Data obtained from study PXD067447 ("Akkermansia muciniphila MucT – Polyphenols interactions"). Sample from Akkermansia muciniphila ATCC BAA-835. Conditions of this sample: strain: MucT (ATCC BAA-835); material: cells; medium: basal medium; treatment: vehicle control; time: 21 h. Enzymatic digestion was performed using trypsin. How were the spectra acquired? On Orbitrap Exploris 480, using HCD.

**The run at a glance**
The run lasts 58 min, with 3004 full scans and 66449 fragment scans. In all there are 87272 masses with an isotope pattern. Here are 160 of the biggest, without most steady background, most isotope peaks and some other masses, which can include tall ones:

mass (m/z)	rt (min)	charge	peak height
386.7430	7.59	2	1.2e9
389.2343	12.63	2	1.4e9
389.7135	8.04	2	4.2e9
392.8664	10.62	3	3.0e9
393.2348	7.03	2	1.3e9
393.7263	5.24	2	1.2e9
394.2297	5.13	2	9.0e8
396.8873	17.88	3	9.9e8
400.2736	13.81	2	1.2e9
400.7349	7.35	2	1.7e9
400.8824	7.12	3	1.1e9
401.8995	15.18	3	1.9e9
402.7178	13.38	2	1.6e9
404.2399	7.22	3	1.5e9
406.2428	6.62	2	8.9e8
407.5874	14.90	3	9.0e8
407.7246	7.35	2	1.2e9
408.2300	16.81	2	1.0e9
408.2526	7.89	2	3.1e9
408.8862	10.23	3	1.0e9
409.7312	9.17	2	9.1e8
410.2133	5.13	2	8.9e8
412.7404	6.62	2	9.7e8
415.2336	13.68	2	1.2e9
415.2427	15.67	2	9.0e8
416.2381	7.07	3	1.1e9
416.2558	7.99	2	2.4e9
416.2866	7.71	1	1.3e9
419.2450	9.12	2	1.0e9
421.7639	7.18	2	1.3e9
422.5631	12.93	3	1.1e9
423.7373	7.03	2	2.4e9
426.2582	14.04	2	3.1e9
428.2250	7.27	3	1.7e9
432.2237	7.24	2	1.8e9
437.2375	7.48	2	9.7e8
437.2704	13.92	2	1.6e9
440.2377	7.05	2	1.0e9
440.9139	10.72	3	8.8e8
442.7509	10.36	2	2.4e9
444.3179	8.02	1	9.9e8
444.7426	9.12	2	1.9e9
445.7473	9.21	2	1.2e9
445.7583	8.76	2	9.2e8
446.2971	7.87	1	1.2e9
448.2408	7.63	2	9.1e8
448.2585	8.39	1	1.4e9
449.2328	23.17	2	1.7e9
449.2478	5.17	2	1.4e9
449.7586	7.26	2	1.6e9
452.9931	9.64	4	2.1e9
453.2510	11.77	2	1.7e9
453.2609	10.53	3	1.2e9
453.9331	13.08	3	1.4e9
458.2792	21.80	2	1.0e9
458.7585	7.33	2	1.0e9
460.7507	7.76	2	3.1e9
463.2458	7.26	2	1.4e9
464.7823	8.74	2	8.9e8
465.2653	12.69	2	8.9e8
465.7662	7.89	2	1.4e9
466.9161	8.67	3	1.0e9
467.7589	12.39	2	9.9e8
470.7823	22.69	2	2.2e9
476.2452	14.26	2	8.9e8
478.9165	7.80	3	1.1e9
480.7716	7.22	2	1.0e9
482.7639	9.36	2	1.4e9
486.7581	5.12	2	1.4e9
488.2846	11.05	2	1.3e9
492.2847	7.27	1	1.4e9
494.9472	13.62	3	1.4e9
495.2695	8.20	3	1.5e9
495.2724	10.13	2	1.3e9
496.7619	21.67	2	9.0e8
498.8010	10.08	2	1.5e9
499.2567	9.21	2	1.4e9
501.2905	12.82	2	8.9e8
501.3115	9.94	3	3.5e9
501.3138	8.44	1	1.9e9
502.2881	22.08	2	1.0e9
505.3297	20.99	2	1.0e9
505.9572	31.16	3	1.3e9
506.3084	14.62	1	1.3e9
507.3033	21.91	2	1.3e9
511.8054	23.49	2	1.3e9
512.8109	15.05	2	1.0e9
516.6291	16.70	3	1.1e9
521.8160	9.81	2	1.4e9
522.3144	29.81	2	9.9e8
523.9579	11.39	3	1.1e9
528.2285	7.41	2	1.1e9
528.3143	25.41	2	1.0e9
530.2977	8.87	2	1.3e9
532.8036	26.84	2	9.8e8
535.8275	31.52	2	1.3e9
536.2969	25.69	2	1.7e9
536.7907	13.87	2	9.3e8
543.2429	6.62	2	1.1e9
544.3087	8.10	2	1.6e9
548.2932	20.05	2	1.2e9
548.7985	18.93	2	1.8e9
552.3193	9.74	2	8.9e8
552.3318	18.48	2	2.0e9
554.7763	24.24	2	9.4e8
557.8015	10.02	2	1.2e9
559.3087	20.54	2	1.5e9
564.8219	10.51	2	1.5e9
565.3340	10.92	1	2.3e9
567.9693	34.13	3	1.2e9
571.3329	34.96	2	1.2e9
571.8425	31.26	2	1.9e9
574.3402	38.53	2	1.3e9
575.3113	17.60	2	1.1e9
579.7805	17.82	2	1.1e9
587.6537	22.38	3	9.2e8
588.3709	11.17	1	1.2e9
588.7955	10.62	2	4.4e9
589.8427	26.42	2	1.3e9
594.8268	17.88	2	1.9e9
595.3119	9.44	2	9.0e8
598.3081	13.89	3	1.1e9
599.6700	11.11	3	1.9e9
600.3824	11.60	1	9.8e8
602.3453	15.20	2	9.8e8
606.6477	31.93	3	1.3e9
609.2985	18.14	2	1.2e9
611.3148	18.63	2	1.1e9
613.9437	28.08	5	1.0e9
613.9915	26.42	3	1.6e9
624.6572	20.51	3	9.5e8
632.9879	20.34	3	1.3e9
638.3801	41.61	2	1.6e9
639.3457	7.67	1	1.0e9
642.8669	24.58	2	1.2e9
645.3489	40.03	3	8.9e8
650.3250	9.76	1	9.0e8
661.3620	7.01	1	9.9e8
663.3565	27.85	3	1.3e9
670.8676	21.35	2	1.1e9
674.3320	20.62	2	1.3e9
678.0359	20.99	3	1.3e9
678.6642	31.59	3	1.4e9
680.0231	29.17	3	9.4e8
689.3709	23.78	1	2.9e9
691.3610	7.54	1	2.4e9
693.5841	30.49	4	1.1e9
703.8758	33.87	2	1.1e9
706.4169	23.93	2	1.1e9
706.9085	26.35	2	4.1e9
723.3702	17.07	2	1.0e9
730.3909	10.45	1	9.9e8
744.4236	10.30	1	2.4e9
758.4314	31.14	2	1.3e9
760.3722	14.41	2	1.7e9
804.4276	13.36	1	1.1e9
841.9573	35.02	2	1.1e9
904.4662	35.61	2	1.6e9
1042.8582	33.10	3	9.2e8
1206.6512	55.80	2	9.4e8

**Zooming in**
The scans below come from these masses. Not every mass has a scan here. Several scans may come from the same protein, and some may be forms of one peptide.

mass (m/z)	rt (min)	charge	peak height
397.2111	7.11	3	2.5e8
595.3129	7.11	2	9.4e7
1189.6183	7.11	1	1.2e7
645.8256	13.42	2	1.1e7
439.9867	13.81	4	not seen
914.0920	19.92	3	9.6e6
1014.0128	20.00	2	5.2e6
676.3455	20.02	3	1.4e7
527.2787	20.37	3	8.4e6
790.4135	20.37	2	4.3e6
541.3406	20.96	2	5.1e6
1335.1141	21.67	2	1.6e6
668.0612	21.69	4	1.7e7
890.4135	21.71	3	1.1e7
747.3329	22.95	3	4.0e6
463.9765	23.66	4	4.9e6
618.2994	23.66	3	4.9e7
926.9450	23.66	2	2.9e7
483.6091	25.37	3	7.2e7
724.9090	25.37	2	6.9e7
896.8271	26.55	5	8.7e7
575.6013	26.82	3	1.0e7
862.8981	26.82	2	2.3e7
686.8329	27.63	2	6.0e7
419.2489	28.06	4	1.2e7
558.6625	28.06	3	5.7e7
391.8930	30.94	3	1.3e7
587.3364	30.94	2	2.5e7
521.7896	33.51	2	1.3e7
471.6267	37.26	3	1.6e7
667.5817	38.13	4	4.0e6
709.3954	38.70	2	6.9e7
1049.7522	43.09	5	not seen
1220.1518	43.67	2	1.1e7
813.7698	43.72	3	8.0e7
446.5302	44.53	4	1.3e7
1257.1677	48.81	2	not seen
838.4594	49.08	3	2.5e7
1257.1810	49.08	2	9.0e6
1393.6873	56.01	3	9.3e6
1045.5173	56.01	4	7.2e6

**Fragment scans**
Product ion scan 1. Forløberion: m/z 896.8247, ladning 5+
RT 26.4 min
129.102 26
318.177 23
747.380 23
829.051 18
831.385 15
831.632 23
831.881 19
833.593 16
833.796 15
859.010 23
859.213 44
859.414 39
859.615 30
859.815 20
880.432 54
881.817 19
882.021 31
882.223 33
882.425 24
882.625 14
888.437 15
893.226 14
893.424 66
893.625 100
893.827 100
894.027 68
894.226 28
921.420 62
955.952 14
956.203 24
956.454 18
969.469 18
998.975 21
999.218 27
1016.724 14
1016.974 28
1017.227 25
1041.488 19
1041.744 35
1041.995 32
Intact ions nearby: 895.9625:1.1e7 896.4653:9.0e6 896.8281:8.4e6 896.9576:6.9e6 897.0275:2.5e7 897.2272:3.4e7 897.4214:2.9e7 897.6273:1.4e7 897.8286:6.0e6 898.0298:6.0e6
Proposed peptide: unidentified

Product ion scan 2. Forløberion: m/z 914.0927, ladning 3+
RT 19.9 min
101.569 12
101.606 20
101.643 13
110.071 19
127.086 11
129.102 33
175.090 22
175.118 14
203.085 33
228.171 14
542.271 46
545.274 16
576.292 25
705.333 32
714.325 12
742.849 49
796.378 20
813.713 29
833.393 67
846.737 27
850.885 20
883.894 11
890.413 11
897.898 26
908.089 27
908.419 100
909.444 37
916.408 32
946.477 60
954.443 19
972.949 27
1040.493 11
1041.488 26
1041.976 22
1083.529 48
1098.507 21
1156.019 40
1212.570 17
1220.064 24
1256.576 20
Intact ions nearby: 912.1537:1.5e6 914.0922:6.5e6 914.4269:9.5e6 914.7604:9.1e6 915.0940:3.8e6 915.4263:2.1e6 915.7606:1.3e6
Proposed peptide: AMVKDNHLMTDGNTEHLQEC(+71.04)INR [likely]
Interpreted peaks: immonium H 110.07, a2 175.09, y1 175.12, b2 203.09, int(VK) 228.17, y8^2+ 542.27, b5 545.27, y4 576.29, y5 705.33, b13^2+ 714.33, y12^2+ 742.85, b7 796.38, y20^3+ 813.71, y6 833.39, y21^3+ 846.74, y14^2+ 850.89, y22^3+ 890.41, b16^2+ 897.90, precursor-H2O^3+ 908.09, precursor-NH3^3+ 908.42, y15^2+ 916.41, y7 946.48, b17^2+ 954.44, y16^2+ 972.95, b9 1040.49, y17^2+ 1041.49, y8 1083.53, y18^2+ 1098.51, y19^2+ 1156.02, y9 1212.57, y20^2+ 1220.06, b11 1256.58

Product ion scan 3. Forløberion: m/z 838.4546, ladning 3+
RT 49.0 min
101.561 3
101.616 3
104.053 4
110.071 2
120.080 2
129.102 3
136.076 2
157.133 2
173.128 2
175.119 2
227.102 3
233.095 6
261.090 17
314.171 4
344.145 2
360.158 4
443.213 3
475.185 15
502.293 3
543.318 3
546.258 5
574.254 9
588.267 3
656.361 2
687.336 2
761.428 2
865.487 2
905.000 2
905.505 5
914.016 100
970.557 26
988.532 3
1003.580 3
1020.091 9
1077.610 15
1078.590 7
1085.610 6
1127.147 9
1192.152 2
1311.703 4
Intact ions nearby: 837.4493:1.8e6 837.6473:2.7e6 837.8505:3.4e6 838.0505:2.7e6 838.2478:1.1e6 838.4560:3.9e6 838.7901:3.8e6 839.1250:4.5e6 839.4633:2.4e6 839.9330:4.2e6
Proposed peptide: MEVDVIPTGNLLIDRALGVGGFAR [very likely]
Interpreted peaks: immonium M 104.05, immonium F 120.08, y1 175.12, a2 233.10, b2 261.09, int(VDV) 314.17, int(EVD) 344.15, b3 360.16, int(EVDV) 443.21, b4 475.19, y10^2+ 502.29, a5 546.26, b5 574.25, b6 687.34, y17^2+ 865.49, y18-NH3^2+ 905.51, y18^2+ 914.02, y19^2+ 970.56, y10 1003.58, y20^2+ 1020.09, y21^2+ 1077.61, y22^2+ 1127.15

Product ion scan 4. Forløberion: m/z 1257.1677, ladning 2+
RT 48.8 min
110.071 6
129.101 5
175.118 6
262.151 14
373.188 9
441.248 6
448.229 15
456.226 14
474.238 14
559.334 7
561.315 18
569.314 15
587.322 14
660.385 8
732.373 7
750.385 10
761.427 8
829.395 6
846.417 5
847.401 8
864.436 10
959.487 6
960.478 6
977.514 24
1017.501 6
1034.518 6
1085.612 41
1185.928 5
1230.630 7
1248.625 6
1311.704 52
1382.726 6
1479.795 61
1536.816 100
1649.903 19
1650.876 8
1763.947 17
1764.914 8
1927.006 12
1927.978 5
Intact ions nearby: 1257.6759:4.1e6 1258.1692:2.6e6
Proposed peptide: MLQTLYNLGPAPEPNLTVLWSR [near certain]
Interpreted peaks: y1 175.12, y2 262.15, b3 373.19, y3 448.23, b4-H2O 456.23, b4 474.24, y4 561.32, b5-H2O 569.31, b5 587.32, y5 660.39, b6-H2O 732.37, b6 750.39, y6 761.43, b7-H2O 846.42, b7-NH3 847.40, b7 864.44, b8-NH3 960.48, b8 977.51, b9-NH3 1017.50, y9 1085.61, y11 1311.70, y12 1382.73, y13 1479.80, y14 1536.82, y15 1649.90, y16 1763.95, y17 1927.01

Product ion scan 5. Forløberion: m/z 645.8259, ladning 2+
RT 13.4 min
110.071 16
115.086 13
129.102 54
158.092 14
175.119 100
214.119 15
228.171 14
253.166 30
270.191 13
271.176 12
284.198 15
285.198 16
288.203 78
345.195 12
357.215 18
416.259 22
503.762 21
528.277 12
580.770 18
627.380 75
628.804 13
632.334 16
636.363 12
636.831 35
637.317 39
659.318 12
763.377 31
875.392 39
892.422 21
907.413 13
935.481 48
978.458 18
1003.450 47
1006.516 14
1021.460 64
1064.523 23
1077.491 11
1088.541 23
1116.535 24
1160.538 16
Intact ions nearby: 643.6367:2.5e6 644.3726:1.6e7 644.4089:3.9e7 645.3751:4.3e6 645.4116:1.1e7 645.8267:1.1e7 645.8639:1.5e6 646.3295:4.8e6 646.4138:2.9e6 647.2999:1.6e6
Proposed peptide: LREEMSEQIR [near certain]
Interpreted peaks: y1-NH3 158.09, y1 175.12, b2-NH3 253.17, b2 270.19, y2-NH3 271.18, y2 288.20, y3 416.26, b4 528.28, y9-NH3^2+ 580.77, y5 632.33, precursor-NH3^2+ 637.32, b5 659.32, y6 763.38, b7 875.39, y7 892.42, b8 1003.45, y8 1021.46, a9 1088.54, b9 1116.54, y9-NH3 1160.54

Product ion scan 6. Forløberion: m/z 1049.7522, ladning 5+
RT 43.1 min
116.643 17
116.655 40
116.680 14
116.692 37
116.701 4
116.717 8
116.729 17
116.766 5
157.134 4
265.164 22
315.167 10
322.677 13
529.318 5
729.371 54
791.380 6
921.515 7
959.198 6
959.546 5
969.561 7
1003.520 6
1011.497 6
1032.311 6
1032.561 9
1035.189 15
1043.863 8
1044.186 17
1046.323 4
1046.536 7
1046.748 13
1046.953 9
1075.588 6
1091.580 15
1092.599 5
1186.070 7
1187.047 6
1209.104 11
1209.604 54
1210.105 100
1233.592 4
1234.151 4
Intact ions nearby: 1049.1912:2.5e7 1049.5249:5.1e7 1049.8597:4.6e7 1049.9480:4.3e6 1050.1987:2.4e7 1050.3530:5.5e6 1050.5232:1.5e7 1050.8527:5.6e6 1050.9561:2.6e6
Proposed peptide: no confident match

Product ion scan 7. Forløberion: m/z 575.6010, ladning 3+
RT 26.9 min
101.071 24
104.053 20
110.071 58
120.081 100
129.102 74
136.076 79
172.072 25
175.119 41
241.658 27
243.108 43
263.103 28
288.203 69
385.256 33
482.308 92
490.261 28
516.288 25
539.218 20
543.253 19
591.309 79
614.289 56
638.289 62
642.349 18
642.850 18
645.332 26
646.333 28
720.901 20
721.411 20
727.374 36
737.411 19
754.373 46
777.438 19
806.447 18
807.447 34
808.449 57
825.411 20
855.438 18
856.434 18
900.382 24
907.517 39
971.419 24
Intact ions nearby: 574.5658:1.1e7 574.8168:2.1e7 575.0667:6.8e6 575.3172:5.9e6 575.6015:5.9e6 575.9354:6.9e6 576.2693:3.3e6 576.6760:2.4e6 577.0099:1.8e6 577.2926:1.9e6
Proposed peptide: THNEGVFDAYTSDIR [near certain]
Interpreted peaks: immonium H 110.07, immonium F 120.08, immonium Y 136.08, y1 175.12, int(FD) 263.10, y2 288.20, y4 490.26, b5 539.22, y5 591.31, b6 638.29, y6 754.37, y7 825.41, b8 900.38, b9 971.42
Probably co-isolated: AGREEALQMLEKKDTLPPIR/4 at m/z 574.57, with y3 385.26, y4 482.31, b5 543.25, b6 614.29, b7 727.37

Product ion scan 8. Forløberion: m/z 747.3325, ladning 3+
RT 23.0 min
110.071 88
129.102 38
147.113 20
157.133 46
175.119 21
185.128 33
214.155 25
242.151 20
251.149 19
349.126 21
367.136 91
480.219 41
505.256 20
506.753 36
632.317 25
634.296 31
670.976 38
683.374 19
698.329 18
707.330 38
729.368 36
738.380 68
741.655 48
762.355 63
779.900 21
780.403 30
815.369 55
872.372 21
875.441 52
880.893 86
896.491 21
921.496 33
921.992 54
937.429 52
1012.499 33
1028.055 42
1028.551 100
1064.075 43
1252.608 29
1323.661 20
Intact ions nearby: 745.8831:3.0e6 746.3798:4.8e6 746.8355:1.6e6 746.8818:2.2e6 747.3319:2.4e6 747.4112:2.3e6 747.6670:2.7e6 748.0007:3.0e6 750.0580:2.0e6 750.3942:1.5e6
Proposed peptide: DNHLMTDGNTEHLQECINR [near certain]
Interpreted peaks: immonium H 110.07, y1 175.12, int(LQ-CO) 214.16, int(LQ) 242.15, int(HL) 251.15, b3-H2O 349.13, b3 367.14, b4 480.22, y4 505.26, y8^2+ 506.75, y5 634.30, y17^3+ 670.98, y12-H2O^2+ 698.33, y12^2+ 707.33, precursor-NH3^3+ 741.66, y6 762.36, y14^2+ 815.37, y15-NH3^2+ 872.37, y7 875.44, y15^2+ 880.89, y16^2+ 937.43, y8 1012.50

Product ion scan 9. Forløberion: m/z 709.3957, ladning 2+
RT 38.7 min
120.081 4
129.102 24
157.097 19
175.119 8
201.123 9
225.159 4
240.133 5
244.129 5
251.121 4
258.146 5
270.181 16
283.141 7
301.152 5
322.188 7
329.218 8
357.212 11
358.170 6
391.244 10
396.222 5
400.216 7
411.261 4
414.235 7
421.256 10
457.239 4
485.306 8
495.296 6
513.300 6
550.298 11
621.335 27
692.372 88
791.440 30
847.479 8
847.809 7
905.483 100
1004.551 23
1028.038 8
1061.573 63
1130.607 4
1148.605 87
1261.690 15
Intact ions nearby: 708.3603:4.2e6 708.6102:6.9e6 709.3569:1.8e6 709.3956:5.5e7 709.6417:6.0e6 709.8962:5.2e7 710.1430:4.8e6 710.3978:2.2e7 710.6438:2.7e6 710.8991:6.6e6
Proposed peptide: GVLSGVNVAAEVFR [near certain]
Interpreted peaks: immonium F 120.08, a2 129.10, b2 157.10, y1 175.12, int(LS) 201.12, int(LSG-H2O) 240.13, int(SGV) 244.13, int(LSG) 258.15, b3 270.18, y2 322.19, a4 329.22, b4 357.21, int(SGVN) 358.17, y7^2+ 396.22, b5 414.24, y3 421.26, a6 485.31, b6-H2O 495.30, b6 513.30, y4 550.30, y5 621.34, y6 692.37, y7 791.44, y8 905.48, y9 1004.55, y10 1061.57, y11 1148.61, y12 1261.69

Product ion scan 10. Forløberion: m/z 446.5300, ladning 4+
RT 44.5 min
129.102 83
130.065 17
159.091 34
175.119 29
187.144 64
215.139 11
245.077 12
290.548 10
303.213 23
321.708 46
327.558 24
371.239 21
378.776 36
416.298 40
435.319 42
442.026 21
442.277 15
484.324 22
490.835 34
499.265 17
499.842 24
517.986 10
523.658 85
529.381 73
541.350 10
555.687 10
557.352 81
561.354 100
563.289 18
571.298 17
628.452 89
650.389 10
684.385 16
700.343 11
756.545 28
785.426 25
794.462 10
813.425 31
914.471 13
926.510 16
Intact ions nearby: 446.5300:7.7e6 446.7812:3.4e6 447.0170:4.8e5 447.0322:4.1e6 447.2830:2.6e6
Proposed peptide: TLRLWDELKVLLKR [near certain]
Interpreted peaks: immonium W 159.09, y1 175.12, a2 187.14, b2 215.14, int(DE) 245.08, y7^3+ 290.55, y2 303.21, b3 371.24, y6^2+ 378.78, y3 416.30, y7^2+ 435.32, precursor-H2O^4+ 442.03, precursor-NH3^4+ 442.28, b4 484.32, y8-H2O^2+ 490.84, y8^2+ 499.84, y12^3+ 523.66, y4 529.38, y9^2+ 557.35, y13^3+ 561.35, int(RLWD) 571.30, y5 628.45, y10^2+ 650.39, y6 756.55, b6 785.43, b7 914.47

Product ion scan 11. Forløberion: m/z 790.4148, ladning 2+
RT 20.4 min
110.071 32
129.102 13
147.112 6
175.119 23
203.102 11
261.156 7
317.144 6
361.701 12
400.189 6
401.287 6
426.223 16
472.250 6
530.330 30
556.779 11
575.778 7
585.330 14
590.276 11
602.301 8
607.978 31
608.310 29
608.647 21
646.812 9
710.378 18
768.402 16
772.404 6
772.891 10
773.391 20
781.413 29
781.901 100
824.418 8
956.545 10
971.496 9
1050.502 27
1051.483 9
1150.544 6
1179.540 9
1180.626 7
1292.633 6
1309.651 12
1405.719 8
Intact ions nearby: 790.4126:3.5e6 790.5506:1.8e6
Proposed peptide: NREHSPLTDELIR [near certain]
Interpreted peaks: immonium H 110.07, y1 175.12, b3 400.19, y3 401.29, y4 530.33, b10^2+ 590.28, b11^2+ 646.81, precursor-H2O^2+ 781.41, precursor-NH3^2+ 781.90, y8 956.55, b9 1050.50, b10 1179.54, y10 1180.63, b11 1292.63, y11 1309.65, b12 1405.72

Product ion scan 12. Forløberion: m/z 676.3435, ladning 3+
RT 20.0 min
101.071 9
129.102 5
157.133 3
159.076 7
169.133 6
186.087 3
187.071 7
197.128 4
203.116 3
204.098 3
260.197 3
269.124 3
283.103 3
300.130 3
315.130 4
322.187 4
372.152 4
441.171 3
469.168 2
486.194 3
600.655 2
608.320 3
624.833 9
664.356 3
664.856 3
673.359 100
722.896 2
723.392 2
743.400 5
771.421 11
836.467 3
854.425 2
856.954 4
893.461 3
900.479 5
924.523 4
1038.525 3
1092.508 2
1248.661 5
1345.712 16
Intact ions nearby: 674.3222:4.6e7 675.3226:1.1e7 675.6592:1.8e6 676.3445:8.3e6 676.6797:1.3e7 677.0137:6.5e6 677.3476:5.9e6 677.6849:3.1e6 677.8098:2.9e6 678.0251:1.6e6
Proposed peptide: DAQGNPVPPLSDKEKEFR [near certain]
Interpreted peaks: immonium Q 101.07, a2 159.08, int(PV-CO) 169.13, int(QG) 186.09, b2 187.07, int(PV) 197.13, int(GNP) 269.12, int(QGN) 300.13, b3 315.13, y2 322.19, b4 372.15, b5-NH3 469.17, b5 486.19, y10^2+ 624.83, y11-H2O^2+ 664.36, y11-H2O^2+ isotope 664.86, y11^2+ 673.36, y12^2+ 722.90, y12^2+ isotope 723.39, y13^2+ 771.42, y6 836.47, y15^2+ 856.95, y8 1038.53, y10 1248.66, y11 1345.71

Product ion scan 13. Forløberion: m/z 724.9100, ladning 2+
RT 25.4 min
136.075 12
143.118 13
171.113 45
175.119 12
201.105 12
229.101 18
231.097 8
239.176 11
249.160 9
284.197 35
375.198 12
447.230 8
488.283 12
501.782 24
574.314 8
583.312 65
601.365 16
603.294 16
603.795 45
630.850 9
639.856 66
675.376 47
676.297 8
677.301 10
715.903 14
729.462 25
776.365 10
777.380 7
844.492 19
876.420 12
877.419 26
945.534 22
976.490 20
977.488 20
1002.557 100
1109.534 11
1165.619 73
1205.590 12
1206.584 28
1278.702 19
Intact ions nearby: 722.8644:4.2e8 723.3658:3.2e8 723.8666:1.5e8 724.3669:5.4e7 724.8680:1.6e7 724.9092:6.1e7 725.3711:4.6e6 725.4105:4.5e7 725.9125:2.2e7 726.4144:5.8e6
Proposed peptide: VALYGTDKLIAER [near certain]
Interpreted peaks: immonium Y 136.08, a2 143.12, b2 171.11, y1 175.12, b3 284.20, y3 375.20, y4 488.28, y9^2+ 501.78, y10-H2O^2+ 574.31, y10^2+ 583.31, y5 601.37, y11-H2O^2+ 630.85, y11^2+ 639.86, y12^2+ 675.38, precursor-H2O^2+ 715.90, y6 729.46, y7 844.49, y8 945.53, y9 1002.56, y10 1165.62, y11 1278.70

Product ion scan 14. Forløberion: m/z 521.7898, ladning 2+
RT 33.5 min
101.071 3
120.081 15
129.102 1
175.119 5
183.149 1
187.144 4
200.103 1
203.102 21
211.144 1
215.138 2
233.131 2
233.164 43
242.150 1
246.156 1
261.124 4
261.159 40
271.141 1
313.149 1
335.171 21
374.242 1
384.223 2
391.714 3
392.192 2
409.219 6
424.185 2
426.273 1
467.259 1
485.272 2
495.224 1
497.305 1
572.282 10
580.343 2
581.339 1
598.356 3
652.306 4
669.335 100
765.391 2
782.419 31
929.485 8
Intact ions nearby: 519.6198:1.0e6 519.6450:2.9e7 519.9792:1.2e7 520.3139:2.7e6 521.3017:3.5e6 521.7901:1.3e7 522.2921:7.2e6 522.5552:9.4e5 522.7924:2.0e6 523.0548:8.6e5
Proposed peptide: LFLPYYAR [near certain]
Interpreted peaks: immonium F 120.08, y1 175.12, int(LP-CO) 183.15, int(LP) 211.14, a2 233.16, y2 246.16, int(PY) 261.12, b2 261.16, y5^2+ 335.17, b3 374.24, y6^2+ 391.71, y3-NH3 392.19, y3 409.22, int(PYY) 424.19, int(PYYA) 495.22, y4 572.28, y5-NH3 652.31, y5 669.34, y6-NH3 765.39, y6 782.42, y7 929.49

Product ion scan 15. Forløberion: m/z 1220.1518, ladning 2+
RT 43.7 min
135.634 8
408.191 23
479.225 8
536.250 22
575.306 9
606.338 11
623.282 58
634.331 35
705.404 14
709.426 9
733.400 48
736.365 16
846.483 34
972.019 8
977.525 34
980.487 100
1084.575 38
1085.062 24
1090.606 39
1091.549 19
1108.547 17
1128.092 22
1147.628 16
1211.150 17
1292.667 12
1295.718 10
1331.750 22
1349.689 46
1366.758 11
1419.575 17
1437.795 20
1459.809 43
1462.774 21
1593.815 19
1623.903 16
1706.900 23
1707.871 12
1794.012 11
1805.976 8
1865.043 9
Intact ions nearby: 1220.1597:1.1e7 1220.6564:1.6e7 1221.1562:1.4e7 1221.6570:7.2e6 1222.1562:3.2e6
Proposed peptide: TMATGIAGLSVAADSLSAIKYATVK [very likely]
Interpreted peaks: y6 709.43, precursor-H2O^2+ 1211.15, y12 1295.72, y13 1366.76, y14 1437.80, y16 1623.90, y18 1794.01, y19 1865.04

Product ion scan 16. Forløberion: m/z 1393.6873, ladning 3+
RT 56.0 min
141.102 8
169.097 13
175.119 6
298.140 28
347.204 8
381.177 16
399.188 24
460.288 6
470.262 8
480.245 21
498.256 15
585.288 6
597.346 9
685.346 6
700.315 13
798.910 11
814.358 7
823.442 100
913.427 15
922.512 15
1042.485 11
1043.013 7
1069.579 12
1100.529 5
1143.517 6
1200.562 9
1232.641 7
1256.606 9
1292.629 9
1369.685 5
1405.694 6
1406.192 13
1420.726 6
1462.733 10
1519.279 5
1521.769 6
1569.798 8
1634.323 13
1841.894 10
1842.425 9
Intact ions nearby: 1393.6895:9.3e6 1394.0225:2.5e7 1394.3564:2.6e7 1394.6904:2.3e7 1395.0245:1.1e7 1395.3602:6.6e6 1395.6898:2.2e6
Proposed peptide: PAETVSDNVETLINLALAEDFGSGDVTSTYFVPEHLTAR [near certain]
Interpreted peaks: a2 141.10, b2 169.10, y1 175.12, b3 298.14, y3 347.20, b4-H2O 381.18, b4 399.19, y4 460.29, a5 470.26, b5-H2O 480.25, b5 498.26, b6 585.29, y5 597.35, b7 700.32, b8 814.36, y7 823.44, b9 913.43, y8 922.51, y9 1069.58, b11 1143.52, y10 1232.64, b12 1256.61, b13 1369.69, y26^2+ 1405.69, y26^2+ isotope 1406.19, y12 1420.73, y13 1521.77

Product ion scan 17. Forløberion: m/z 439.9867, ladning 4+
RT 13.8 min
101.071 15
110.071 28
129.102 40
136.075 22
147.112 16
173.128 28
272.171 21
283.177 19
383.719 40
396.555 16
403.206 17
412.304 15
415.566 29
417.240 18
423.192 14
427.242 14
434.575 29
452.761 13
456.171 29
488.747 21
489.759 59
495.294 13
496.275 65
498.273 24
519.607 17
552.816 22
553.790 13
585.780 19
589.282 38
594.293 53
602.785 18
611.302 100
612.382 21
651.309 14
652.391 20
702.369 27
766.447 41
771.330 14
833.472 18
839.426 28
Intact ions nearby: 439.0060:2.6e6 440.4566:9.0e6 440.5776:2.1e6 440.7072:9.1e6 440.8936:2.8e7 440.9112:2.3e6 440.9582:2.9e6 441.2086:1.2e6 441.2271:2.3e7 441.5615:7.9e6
Proposed peptide: TVGRDEKTDFLYKGK [toss-up]
Interpreted peaks: y1-H2O 129.10, immonium Y 136.08, y1 147.11, a2 173.13, y4 495.29, y13^3+ 519.61
Probably co-isolated: INDDNPNHHLWNNR/4 at m/z 440.46, with y3 403.21, y4 589.28, y5 702.37, y6 839.43

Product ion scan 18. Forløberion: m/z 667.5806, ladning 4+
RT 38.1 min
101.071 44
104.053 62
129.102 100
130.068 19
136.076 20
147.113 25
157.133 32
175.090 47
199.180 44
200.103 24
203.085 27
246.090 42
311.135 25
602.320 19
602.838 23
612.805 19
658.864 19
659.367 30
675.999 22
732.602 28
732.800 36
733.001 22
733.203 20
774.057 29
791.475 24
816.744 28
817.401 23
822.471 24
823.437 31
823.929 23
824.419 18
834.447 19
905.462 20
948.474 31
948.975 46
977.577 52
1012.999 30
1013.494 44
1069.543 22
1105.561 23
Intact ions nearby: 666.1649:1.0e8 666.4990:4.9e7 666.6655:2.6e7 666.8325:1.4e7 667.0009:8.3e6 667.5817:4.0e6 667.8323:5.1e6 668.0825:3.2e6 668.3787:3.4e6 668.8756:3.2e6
Proposed peptide: MAQQALESYGFKMCEKTADIFKK [very likely]
Interpreted peaks: immonium Q 101.07, immonium M 104.05, y1-H2O 129.10, immonium Y 136.08, y1 147.11, a2 175.09, b2 203.09, y7 822.47, y14^2+ 823.44, y16^2+ 948.47, y16^2+ isotope 948.98, y17^2+ 1013.00, y17^2+ isotope 1013.49, y18^2+ 1069.54

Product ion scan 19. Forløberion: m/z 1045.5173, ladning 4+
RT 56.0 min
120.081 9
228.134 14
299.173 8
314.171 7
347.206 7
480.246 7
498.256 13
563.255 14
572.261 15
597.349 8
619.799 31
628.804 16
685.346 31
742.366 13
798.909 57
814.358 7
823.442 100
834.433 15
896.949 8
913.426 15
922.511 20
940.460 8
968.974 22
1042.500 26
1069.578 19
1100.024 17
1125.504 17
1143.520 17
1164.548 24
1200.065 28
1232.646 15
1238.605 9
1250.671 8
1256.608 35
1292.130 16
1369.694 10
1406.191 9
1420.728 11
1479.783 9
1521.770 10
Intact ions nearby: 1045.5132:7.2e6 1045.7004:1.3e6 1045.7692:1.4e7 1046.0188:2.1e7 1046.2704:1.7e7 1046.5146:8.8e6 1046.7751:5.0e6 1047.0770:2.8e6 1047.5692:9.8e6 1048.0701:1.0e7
Same neutral mass as scan 16, in a different charge state and at about the same time. The peaks in common include that scan's y3, y5, y7, y8, y9, y10, y12 and y13.
Proposed peptide: PAETVSDNVETLINLALAEDFGSGDVTSTYFVPEHLTAR [near certain]
Interpreted peaks: immonium F 120.08, int(IN) 228.13, y5^2+ 299.17, int(LAE) 314.17, y3 347.21, b5-H2O 480.25, b5 498.26, y5 597.35, b8 814.36, y7 823.44, y16^2+ 896.95, b9 913.43, y8 922.51, y17^2+ 940.46, y18^2+ 968.97, y19^2+ 1042.50, y9 1069.58, y20^2+ 1100.02, b11-H2O 1125.50, b11 1143.52, y21^2+ 1164.55, y22^2+ 1200.07, y10 1232.65, b12-H2O 1238.61, b12 1256.61, y24^2+ 1292.13, b13 1369.69, y12 1420.73, y13 1521.77

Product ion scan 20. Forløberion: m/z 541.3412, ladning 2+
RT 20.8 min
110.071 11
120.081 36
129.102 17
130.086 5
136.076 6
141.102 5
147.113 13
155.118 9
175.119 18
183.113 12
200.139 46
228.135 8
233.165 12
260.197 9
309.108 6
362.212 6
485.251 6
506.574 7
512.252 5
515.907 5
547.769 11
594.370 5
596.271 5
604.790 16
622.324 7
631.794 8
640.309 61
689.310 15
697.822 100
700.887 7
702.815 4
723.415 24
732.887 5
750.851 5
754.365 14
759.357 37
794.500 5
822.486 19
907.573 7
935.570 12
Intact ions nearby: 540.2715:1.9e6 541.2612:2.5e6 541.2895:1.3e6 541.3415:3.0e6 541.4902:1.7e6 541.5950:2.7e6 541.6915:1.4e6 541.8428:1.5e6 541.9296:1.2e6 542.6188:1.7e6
Proposed peptide: RLPVQEVLK [near certain]
Interpreted peaks: y1-H2O 129.10, y1-NH3 130.09, y1 147.11, y2 260.20, b6^2+ 362.21, b5 594.37, b6 723.42, b7 822.49, y8-H2O 907.57, b8 935.57

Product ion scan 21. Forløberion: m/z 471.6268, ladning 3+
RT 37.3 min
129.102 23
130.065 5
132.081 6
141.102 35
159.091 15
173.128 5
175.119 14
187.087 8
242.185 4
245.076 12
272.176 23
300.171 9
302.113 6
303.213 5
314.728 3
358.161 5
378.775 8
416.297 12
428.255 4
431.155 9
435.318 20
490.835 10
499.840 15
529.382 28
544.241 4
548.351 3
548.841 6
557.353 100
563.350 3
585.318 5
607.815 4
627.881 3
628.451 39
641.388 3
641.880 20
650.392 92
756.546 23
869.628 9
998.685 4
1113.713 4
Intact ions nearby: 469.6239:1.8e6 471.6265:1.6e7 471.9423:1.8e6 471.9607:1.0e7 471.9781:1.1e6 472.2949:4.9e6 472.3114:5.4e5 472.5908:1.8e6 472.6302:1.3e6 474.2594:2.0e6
Against scan 10, the neutral mass is about 370.23 Da lighter. Shared peaks include that scan's y4, y5, y6, y6^2+, y7^2+, y8^2+, y9^2+ and y10^2+. Shifted by that mass: scan 10's b7 to 544.24 (b4 here).
Proposed peptide: LWDELKVLLKR [near certain]
Interpreted peaks: immonium W 159.09, y1 175.12, int(LK) 242.19, int(DE) 245.08, a2 272.18, b2 300.17, int(WD) 302.11, y2 303.21, y5^2+ 314.73, int(DEL) 358.16, y6^2+ 378.78, y3 416.30, int(WDE) 431.16, y7^2+ 435.32, y8-H2O^2+ 490.84, y8^2+ 499.84, y4 529.38, b4 544.24, y9-H2O^2+ 548.35, y9-NH3^2+ 548.84, y9^2+ 557.35, y5 628.45, y10-H2O^2+ 641.39, y10-NH3^2+ 641.88, y10^2+ 650.39, y6 756.55, y7 869.63

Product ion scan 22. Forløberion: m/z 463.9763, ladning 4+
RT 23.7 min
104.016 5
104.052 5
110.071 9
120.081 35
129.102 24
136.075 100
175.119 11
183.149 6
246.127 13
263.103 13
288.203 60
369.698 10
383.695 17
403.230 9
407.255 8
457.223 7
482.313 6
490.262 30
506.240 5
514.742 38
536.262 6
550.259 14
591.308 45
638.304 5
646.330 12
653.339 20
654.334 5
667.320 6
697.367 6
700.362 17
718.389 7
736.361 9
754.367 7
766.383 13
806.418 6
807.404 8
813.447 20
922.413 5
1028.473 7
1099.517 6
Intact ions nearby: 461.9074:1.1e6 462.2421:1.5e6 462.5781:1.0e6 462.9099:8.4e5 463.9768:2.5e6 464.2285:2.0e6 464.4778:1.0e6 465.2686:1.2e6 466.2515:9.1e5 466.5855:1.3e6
Compared with scan 7, this peptide measures about 128.09 Da heavier. Shared peaks include that scan's y1, y2, y4, y5 and y6. Moved by the same mass: that scan's b5 to 667.32 (b6 here), b6 to 766.38 (b7 here), b8 to 1028.47 (b9 here), b9 to 1099.52 (b10 here).
Proposed peptide: KTHNEGVFDAYTSDIR [near certain]
Interpreted peaks: immonium H 110.07, immonium F 120.08, immonium Y 136.08, y1 175.12, int(FD) 263.10, y2 288.20, b7^2+ 383.70, y3 403.23, y4 490.26, b9^2+ 514.74, b10^2+ 550.26, y5 591.31, b6 667.32, y6-H2O 736.36, y6 754.37, b7 766.38, y7-H2O 807.40, b9 1028.47, b10 1099.52

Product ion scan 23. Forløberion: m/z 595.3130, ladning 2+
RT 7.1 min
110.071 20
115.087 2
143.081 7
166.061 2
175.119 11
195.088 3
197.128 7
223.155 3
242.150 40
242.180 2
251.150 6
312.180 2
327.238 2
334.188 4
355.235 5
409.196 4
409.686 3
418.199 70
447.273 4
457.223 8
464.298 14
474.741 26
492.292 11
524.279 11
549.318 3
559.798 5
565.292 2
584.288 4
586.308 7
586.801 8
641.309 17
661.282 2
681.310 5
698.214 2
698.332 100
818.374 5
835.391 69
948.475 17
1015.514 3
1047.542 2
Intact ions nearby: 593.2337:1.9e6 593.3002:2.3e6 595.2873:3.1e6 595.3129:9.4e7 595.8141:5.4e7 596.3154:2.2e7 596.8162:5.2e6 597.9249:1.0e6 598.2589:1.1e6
Proposed peptide: AAVLHGGGTNHR [near certain]
Interpreted peaks: immonium H 110.07, a2 115.09, b2 143.08, y1 175.12, int(HG) 195.09, int(LH-CO) 223.16, b3 242.15, int(LH) 251.15, y2 312.18, a4 327.24, b4 355.24, y3-NH3 409.20, y8-NH3^2+ 409.69, y8^2+ 418.20, a5 464.30, y9^2+ 474.74, b5 492.29, y10^2+ 524.28, b6 549.32, y11^2+ 559.80, y5 584.29, precursor-H2O^2+ 586.31, precursor-NH3^2+ 586.80, y6 641.31, y7-NH3 681.31, y7 698.33, y8 835.39, y9 948.48, b11 1015.51, y10 1047.54

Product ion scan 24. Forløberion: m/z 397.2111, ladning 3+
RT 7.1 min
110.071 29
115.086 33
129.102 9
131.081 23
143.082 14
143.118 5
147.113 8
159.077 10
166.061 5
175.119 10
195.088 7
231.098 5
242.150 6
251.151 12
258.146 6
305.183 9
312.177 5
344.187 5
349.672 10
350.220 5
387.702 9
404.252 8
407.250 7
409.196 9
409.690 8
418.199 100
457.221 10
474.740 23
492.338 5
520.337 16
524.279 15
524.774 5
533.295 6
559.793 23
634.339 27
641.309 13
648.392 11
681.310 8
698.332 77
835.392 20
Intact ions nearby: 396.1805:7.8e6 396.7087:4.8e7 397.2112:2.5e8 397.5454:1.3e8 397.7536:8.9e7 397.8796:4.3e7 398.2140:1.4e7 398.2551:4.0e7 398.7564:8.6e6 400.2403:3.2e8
Same neutral mass as scan 23, in a different charge state and at about the same time. The peaks in common include that scan's y2, y6, y7, y8, y8^2+, y9^2+, y10^2+ and y11^2+.
Proposed peptide: AAVLHGGGTNHR [near certain]
Interpreted peaks: immonium H 110.07, a2 115.09, int(GT-CO) 131.08, b2 143.08, int(GT) 159.08, y1 175.12, int(HG) 195.09, b3 242.15, int(LH) 251.15, y2 312.18, y7^2+ 349.67, int(VLH) 350.22, y3-NH3 409.20, y8-NH3^2+ 409.69, y8^2+ 418.20, y9^2+ 474.74, y10^2+ 524.28, y11^2+ 559.79, y6 641.31, y7-NH3 681.31, y7 698.33, y8 835.39

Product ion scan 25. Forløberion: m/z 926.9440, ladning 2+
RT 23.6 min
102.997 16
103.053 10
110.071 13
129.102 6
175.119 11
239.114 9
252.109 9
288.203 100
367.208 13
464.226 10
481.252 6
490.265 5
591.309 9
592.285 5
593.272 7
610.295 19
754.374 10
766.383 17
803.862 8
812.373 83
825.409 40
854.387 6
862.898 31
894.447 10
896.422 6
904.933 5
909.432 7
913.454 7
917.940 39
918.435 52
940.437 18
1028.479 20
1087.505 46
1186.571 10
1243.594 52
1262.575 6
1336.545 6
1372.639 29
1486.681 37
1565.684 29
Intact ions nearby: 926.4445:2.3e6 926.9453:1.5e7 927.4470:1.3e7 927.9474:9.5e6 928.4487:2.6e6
The same neutral mass as scan 22, in a different charge state and at about the same time. Recurring here: that scan's b7, b9, y1, y2, y4, y5 and y6.
Proposed peptide: KTHNEGVFDAYTSDIR [near certain]
Interpreted peaks: immonium H 110.07, y1 175.12, int(TH) 239.11, int(HN) 252.11, y2 288.20, b3 367.21, b4-NH3 464.23, b4 481.25, y4 490.27, y5 591.31, b5-H2O 592.29, b5-NH3 593.27, b5 610.30, y6 754.37, b7 766.38, y14-NH3^2+ 803.86, y14^2+ 812.37, y7 825.41, y15-NH3^2+ 854.39, y15^2+ 862.90, b8-NH3 896.42, b8 913.45, precursor-H2O^2+ 917.94, precursor-NH3^2+ 918.44, y8 940.44, b9 1028.48, y9 1087.51, y10 1186.57, y11 1243.59, b11 1262.58, y12 1372.64, y13 1486.68, b14 1565.68

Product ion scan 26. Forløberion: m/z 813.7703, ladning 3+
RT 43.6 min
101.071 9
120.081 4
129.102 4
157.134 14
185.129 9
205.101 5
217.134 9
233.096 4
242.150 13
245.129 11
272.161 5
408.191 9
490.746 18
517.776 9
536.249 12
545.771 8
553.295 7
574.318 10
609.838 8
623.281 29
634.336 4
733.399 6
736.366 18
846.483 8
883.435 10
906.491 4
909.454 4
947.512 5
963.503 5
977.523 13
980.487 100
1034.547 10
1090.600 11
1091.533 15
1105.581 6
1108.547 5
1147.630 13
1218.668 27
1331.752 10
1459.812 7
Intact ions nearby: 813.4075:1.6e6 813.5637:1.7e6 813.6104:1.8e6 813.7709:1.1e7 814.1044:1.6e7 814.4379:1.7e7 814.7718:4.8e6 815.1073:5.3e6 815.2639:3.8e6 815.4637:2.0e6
Proposed peptide: TMATGIAGLSVAADSLSAIKYATVK [toss-up]
Interpreted peaks: y1-H2O 129.10, a2 205.10, b2 233.10

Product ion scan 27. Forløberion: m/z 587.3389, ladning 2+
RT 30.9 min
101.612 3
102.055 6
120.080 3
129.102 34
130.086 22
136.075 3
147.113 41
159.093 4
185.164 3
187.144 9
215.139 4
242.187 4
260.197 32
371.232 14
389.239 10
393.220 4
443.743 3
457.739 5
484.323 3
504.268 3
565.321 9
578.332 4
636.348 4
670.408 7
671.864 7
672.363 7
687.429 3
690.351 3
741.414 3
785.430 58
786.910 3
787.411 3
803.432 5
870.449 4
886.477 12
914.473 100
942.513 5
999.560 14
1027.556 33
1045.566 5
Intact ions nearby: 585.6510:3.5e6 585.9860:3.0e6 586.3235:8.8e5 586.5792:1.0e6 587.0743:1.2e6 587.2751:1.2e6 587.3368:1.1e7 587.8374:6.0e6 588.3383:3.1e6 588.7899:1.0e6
Against scan 10, the neutral mass is about 609.43 Da lighter. The peaks in common include scan 10's b2, b4, b6 and b7. Moved by the same mass: scan 10's y6 to 147.11 (y1 here).
Proposed peptide: TLRLWDELK [very likely]
Interpreted peaks: immonium E 102.06, y1-H2O 129.10, y1-NH3 130.09, y1 147.11, immonium W 159.09, a2 187.14, b2 215.14, y2-H2O 242.19, y2 260.20, y3-H2O 371.23, y3 389.24, b6^2+ 393.22, b7^2+ 457.74, b4 484.32, y4 504.27, precursor-H2O^2+ 578.33, b5 670.41, y5 690.35, b6 785.43, y6 803.43, a7 886.48, b7 914.47, y7-NH3 942.51, a8 999.56, b8 1027.56

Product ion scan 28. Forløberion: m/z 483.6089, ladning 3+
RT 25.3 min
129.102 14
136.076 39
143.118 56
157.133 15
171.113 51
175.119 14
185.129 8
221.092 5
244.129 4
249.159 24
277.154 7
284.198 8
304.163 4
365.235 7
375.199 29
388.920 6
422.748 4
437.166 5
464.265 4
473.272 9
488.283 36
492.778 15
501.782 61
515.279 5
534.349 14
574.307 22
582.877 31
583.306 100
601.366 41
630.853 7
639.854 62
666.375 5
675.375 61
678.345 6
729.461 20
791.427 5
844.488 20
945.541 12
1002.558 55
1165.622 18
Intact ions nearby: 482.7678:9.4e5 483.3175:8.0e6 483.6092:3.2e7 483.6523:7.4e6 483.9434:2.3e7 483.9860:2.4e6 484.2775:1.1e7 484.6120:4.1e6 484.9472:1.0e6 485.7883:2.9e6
The same neutral mass as scan 13, at another charge and at about the same time. The peaks in common include scan 13's y6, y7, y8, y9, y9^2+, y10, y11^2+ and y12^2+.
Proposed peptide: VALYGTDKLIAER [near certain]
Interpreted peaks: immonium Y 136.08, a2 143.12, int(AL-CO) 157.13, b2 171.11, y1 175.12, int(AL) 185.13, int(YG) 221.09, int(DK) 244.13, int(LY-CO) 249.16, int(LY) 277.15, b3 284.20, y2 304.16, y6^2+ 365.24, y3 375.20, y7^2+ 422.75, int(YGTD) 437.17, y8-H2O^2+ 464.27, y8^2+ 473.27, y4 488.28, y9-H2O^2+ 492.78, y9^2+ 501.78, y10-H2O^2+ 574.31, y5 601.37, y11-H2O^2+ 630.85, y11^2+ 639.85, y12-H2O^2+ 666.38, y12^2+ 675.38, y6 729.46, y7 844.49, y8 945.54, y9 1002.56, y10 1165.62

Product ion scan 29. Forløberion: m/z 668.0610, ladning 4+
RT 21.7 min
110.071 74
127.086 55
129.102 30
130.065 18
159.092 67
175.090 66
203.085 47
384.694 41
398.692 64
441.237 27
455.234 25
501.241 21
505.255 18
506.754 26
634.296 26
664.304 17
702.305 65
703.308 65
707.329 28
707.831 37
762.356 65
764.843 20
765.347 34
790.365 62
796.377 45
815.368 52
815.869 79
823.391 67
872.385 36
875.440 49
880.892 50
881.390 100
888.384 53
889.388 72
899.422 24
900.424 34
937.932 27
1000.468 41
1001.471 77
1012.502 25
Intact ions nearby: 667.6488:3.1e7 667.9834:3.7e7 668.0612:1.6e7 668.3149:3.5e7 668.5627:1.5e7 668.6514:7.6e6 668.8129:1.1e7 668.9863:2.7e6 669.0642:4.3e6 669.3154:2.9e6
Relative to scan 8, this peptide measures about 429.24 Da heavier. Shared peaks include scan 8's y5, y6, y7, y8, y8^2+, y12^2+, y14^2+ and y15^2+. Shifted by that mass: that scan's b3 to 796.38 (b7 here).
Proposed peptide: AMVKDNHLMTDGNTEHLQECINR [near certain]
Interpreted peaks: immonium H 110.07, a2 175.09, b2 203.09, b7^2+ 398.69, b8^2+ 455.23, y4 505.26, y8^2+ 506.75, y5 634.30, y12^2+ 707.33, y12^2+ isotope 707.83, y6 762.36, b14^2+ 764.84, b14^2+ isotope 765.35, b7 796.38, y14^2+ 815.37, y14^2+ isotope 815.87, y7 875.44, y15^2+ 880.89, y15^2+ isotope 881.39, b16-NH3^2+ 889.39, y8 1012.50
Probably co-isolated: RGEETEWITSADDHNIK/3 at m/z 667.65, with b6 702.31, b7 888.38, y8 899.42, y9 1000.47, b8 1001.47

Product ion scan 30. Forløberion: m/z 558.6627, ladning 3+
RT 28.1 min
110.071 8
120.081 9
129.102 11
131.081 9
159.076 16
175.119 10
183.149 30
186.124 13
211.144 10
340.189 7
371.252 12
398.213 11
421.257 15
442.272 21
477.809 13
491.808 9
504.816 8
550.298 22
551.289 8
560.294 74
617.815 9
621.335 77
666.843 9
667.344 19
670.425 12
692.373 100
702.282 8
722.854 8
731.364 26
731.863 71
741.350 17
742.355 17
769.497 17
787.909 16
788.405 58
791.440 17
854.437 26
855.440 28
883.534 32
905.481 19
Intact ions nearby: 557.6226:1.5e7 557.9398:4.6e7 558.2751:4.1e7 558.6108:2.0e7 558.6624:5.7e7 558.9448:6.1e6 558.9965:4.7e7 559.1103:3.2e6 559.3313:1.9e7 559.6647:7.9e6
Relative to scan 9, this peptide measures about 256.19 Da heavier. Shared peaks include that scan's y1, y3, y4, y5, y6, y7 and y8. Shifted by that mass: scan 9's b5 to 670.43 (b7 here), b6 to 769.50 (b8 here).
Proposed peptide: KKGVLSGVNVAAEVFR [near certain]
Interpreted peaks: immonium F 120.08, b2^2+ 129.10, y1 175.12, int(KG) 186.12, y3 421.26, b9^2+ 442.27, b10^2+ 491.81, y4 550.30, y5 621.34, b7 670.43, y6 692.37, b8 769.50, y7 791.44, b9 883.53, y8 905.48

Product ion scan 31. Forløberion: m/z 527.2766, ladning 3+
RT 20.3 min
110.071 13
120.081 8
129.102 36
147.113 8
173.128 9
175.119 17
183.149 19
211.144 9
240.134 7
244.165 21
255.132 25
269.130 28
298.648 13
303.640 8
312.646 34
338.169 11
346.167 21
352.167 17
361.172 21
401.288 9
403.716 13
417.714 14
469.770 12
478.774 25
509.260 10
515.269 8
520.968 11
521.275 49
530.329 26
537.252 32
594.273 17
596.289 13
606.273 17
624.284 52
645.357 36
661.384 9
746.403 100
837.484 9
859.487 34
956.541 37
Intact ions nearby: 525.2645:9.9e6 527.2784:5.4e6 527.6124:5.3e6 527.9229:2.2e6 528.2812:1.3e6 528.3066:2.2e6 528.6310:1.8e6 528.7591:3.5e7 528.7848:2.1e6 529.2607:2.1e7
Same neutral mass as scan 11, in a different charge state and at about the same time. The peaks in common include scan 11's y1, y3, y4 and y8.
Proposed peptide: NREHSPLTDELIR [near certain]
Interpreted peaks: immonium H 110.07, y1 175.12, int(PL-CO) 183.15, int(PL) 211.14, b4^2+ 269.13, b5-H2O^2+ 303.64, b5^2+ 312.65, b6-H2O^2+ 352.17, b6^2+ 361.17, y3 401.29, b7^2+ 417.71, y8-H2O^2+ 469.77, y8^2+ 478.77, a4 509.26, precursor-H2O^3+ 521.28, y4 530.33, b4 537.25, a5 596.29, b5-H2O 606.27, b5 624.28, y5 645.36, y6 746.40, y7 859.49, y8 956.54

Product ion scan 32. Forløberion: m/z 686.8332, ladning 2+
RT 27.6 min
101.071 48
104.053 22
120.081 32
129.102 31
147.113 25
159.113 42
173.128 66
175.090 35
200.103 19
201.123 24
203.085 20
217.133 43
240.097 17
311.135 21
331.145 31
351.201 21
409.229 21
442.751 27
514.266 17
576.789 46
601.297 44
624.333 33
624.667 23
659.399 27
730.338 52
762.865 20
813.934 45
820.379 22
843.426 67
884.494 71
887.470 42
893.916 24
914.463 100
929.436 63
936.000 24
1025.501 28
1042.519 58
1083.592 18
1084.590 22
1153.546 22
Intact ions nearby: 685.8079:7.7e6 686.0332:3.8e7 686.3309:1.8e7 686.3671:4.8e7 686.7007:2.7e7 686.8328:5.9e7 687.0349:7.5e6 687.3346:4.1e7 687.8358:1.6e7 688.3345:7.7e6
Proposed peptide: MAQQALESYGFK [near certain]
Interpreted peaks: immonium Q 101.07, immonium M 104.05, immonium F 120.08, y1-H2O 129.10, y1 147.11, a2 175.09, int(AQ) 200.10, b2 203.09, b3 331.15, y3 351.20, y4 514.27, y10-H2O^2+ 576.79, y5 601.30, y6 730.34, y7 843.43, y8 914.46, y9-NH3 1025.50, y9 1042.52, y10-NH3 1153.55

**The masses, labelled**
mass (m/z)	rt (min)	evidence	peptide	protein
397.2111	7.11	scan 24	AAVLHGGGTNHR	Probable nicotinate-nucleotide pyrophosphorylase [carboxylating] (B2URK3)
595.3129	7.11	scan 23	AAVLHGGGTNHR	Probable nicotinate-nucleotide pyrophosphorylase [carboxylating] (B2URK3)
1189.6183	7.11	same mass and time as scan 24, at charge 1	AAVLHGGGTNHR	Probable nicotinate-nucleotide pyrophosphorylase [carboxylating] (B2URK3)
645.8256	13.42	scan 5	LREEMSEQIR	Formate acetyltransferase (B2ULH7)
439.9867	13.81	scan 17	TVGRDEKTDFLYKGK (uncertain)	Uncharacterized protein (B2ULG4), if the peptide is right
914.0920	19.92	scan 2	AMVKDNHLMTDGNTEHLQEC(+71.04)INR (uncertain)	Probable nicotinate-nucleotide pyrophosphorylase [carboxylating] (B2URK3), if the peptide is right
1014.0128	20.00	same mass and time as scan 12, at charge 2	DAQGNPVPPLSDKEKEFR	Uncharacterized protein (B2ULG4)
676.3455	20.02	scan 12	DAQGNPVPPLSDKEKEFR	Uncharacterized protein (B2ULG4)
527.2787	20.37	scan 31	NREHSPLTDELIR	Formate acetyltransferase (B2ULH7)
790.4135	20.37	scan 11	NREHSPLTDELIR	Formate acetyltransferase (B2ULH7)
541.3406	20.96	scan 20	RLPVQEVLK	Uncharacterized protein (B2ULG4)
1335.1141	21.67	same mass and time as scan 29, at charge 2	AMVKDNHLMTDGNTEHLQECINR	Probable nicotinate-nucleotide pyrophosphorylase [carboxylating] (B2URK3)
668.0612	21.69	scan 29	AMVKDNHLMTDGNTEHLQECINR	Probable nicotinate-nucleotide pyrophosphorylase [carboxylating] (B2URK3)
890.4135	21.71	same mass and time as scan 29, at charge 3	AMVKDNHLMTDGNTEHLQECINR	Probable nicotinate-nucleotide pyrophosphorylase [carboxylating] (B2URK3)
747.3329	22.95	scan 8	DNHLMTDGNTEHLQECINR	Probable nicotinate-nucleotide pyrophosphorylase [carboxylating] (B2URK3)
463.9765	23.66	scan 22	KTHNEGVFDAYTSDIR	Formate acetyltransferase (B2ULH7)
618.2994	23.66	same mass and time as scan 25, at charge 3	KTHNEGVFDAYTSDIR	Formate acetyltransferase (B2ULH7)
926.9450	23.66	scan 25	KTHNEGVFDAYTSDIR	Formate acetyltransferase (B2ULH7)
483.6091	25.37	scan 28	VALYGTDKLIAER	Formate acetyltransferase (B2ULH7)
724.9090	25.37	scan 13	VALYGTDKLIAER	Formate acetyltransferase (B2ULH7)
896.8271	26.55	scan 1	unknown	-
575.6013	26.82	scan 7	THNEGVFDAYTSDIR	Formate acetyltransferase (B2ULH7)
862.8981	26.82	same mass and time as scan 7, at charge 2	THNEGVFDAYTSDIR	Formate acetyltransferase (B2ULH7)
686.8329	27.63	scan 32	MAQQALESYGFK	Formate acetyltransferase (B2ULH7)
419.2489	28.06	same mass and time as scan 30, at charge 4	KKGVLSGVNVAAEVFR	Probable nicotinate-nucleotide pyrophosphorylase [carboxylating] (B2URK3)
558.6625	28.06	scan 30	KKGVLSGVNVAAEVFR	Probable nicotinate-nucleotide pyrophosphorylase [carboxylating] (B2URK3)
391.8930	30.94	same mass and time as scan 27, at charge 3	TLRLWDELK	Formate acetyltransferase (B2ULH7)
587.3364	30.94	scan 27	TLRLWDELK	Formate acetyltransferase (B2ULH7)
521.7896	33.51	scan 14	LFLPYYAR	Uncharacterized protein (B2ULG4)
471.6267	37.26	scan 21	LWDELKVLLKR	Formate acetyltransferase (B2ULH7)
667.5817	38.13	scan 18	MAQQALESYGFKMCEKTADIFKK	Formate acetyltransferase (B2ULH7)
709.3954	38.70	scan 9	GVLSGVNVAAEVFR	Probable nicotinate-nucleotide pyrophosphorylase [carboxylating] (B2URK3)
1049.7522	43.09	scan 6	unknown	-
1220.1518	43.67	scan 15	TMATGIAGLSVAADSLSAIKYATVK	Formate acetyltransferase (B2ULH7)
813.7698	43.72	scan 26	TMATGIAGLSVAADSLSAIKYATVK (uncertain)	Formate acetyltransferase (B2ULH7), if the peptide is right
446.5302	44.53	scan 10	TLRLWDELKVLLKR	Formate acetyltransferase (B2ULH7)
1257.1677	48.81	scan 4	MLQTLYNLGPAPEPNLTVLWSR	Formate acetyltransferase (B2ULH7)
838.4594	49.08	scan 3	MEVDVIPTGNLLIDRALGVGGFAR	recA
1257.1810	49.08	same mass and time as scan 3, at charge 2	MEVDVIPTGNLLIDRALGVGGFAR	recA
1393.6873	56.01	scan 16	PAETVSDNVETLINLALAEDFGSGDVTSTYFVPEHLTAR	Probable nicotinate-nucleotide pyrophosphorylase [carboxylating] (B2URK3)
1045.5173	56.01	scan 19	PAETVSDNVETLINLALAEDFGSGDVTSTYFVPEHLTAR	Probable nicotinate-nucleotide pyrophosphorylase [carboxylating] (B2URK3)

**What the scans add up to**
- Scans 4, 5, 7, 10, 11, 13, 15, 18, 21, 22, 25, 27, 28, 31 and 32: 12 peptides of Formate acetyltransferase (Amuc_1543, B2ULH7). These scans cover residues 57-70, 124-146, 149-164, 191-203, 209-231, 359-380 and 523-547 of its 755 residues. Scan 26 may belong here too.
- Scans 8, 9, 16, 19, 23, 24, 29 and 30: 6 peptides of Probable nicotinate-nucleotide pyrophosphorylase [carboxylating] (Amuc_1263, B2URK3). These scans cover residues 2-40, 47-62, 147-158 and 165-187 of its 287 residues. Scan 2 may belong here too.
- Scans 12, 14 and 20: 3 peptides of Uncharacterized protein (Amuc_1530, B2ULG4). These scans cover residues 154-161, 178-195 and 204-212 of its 305 residues. Scan 17 may belong here too.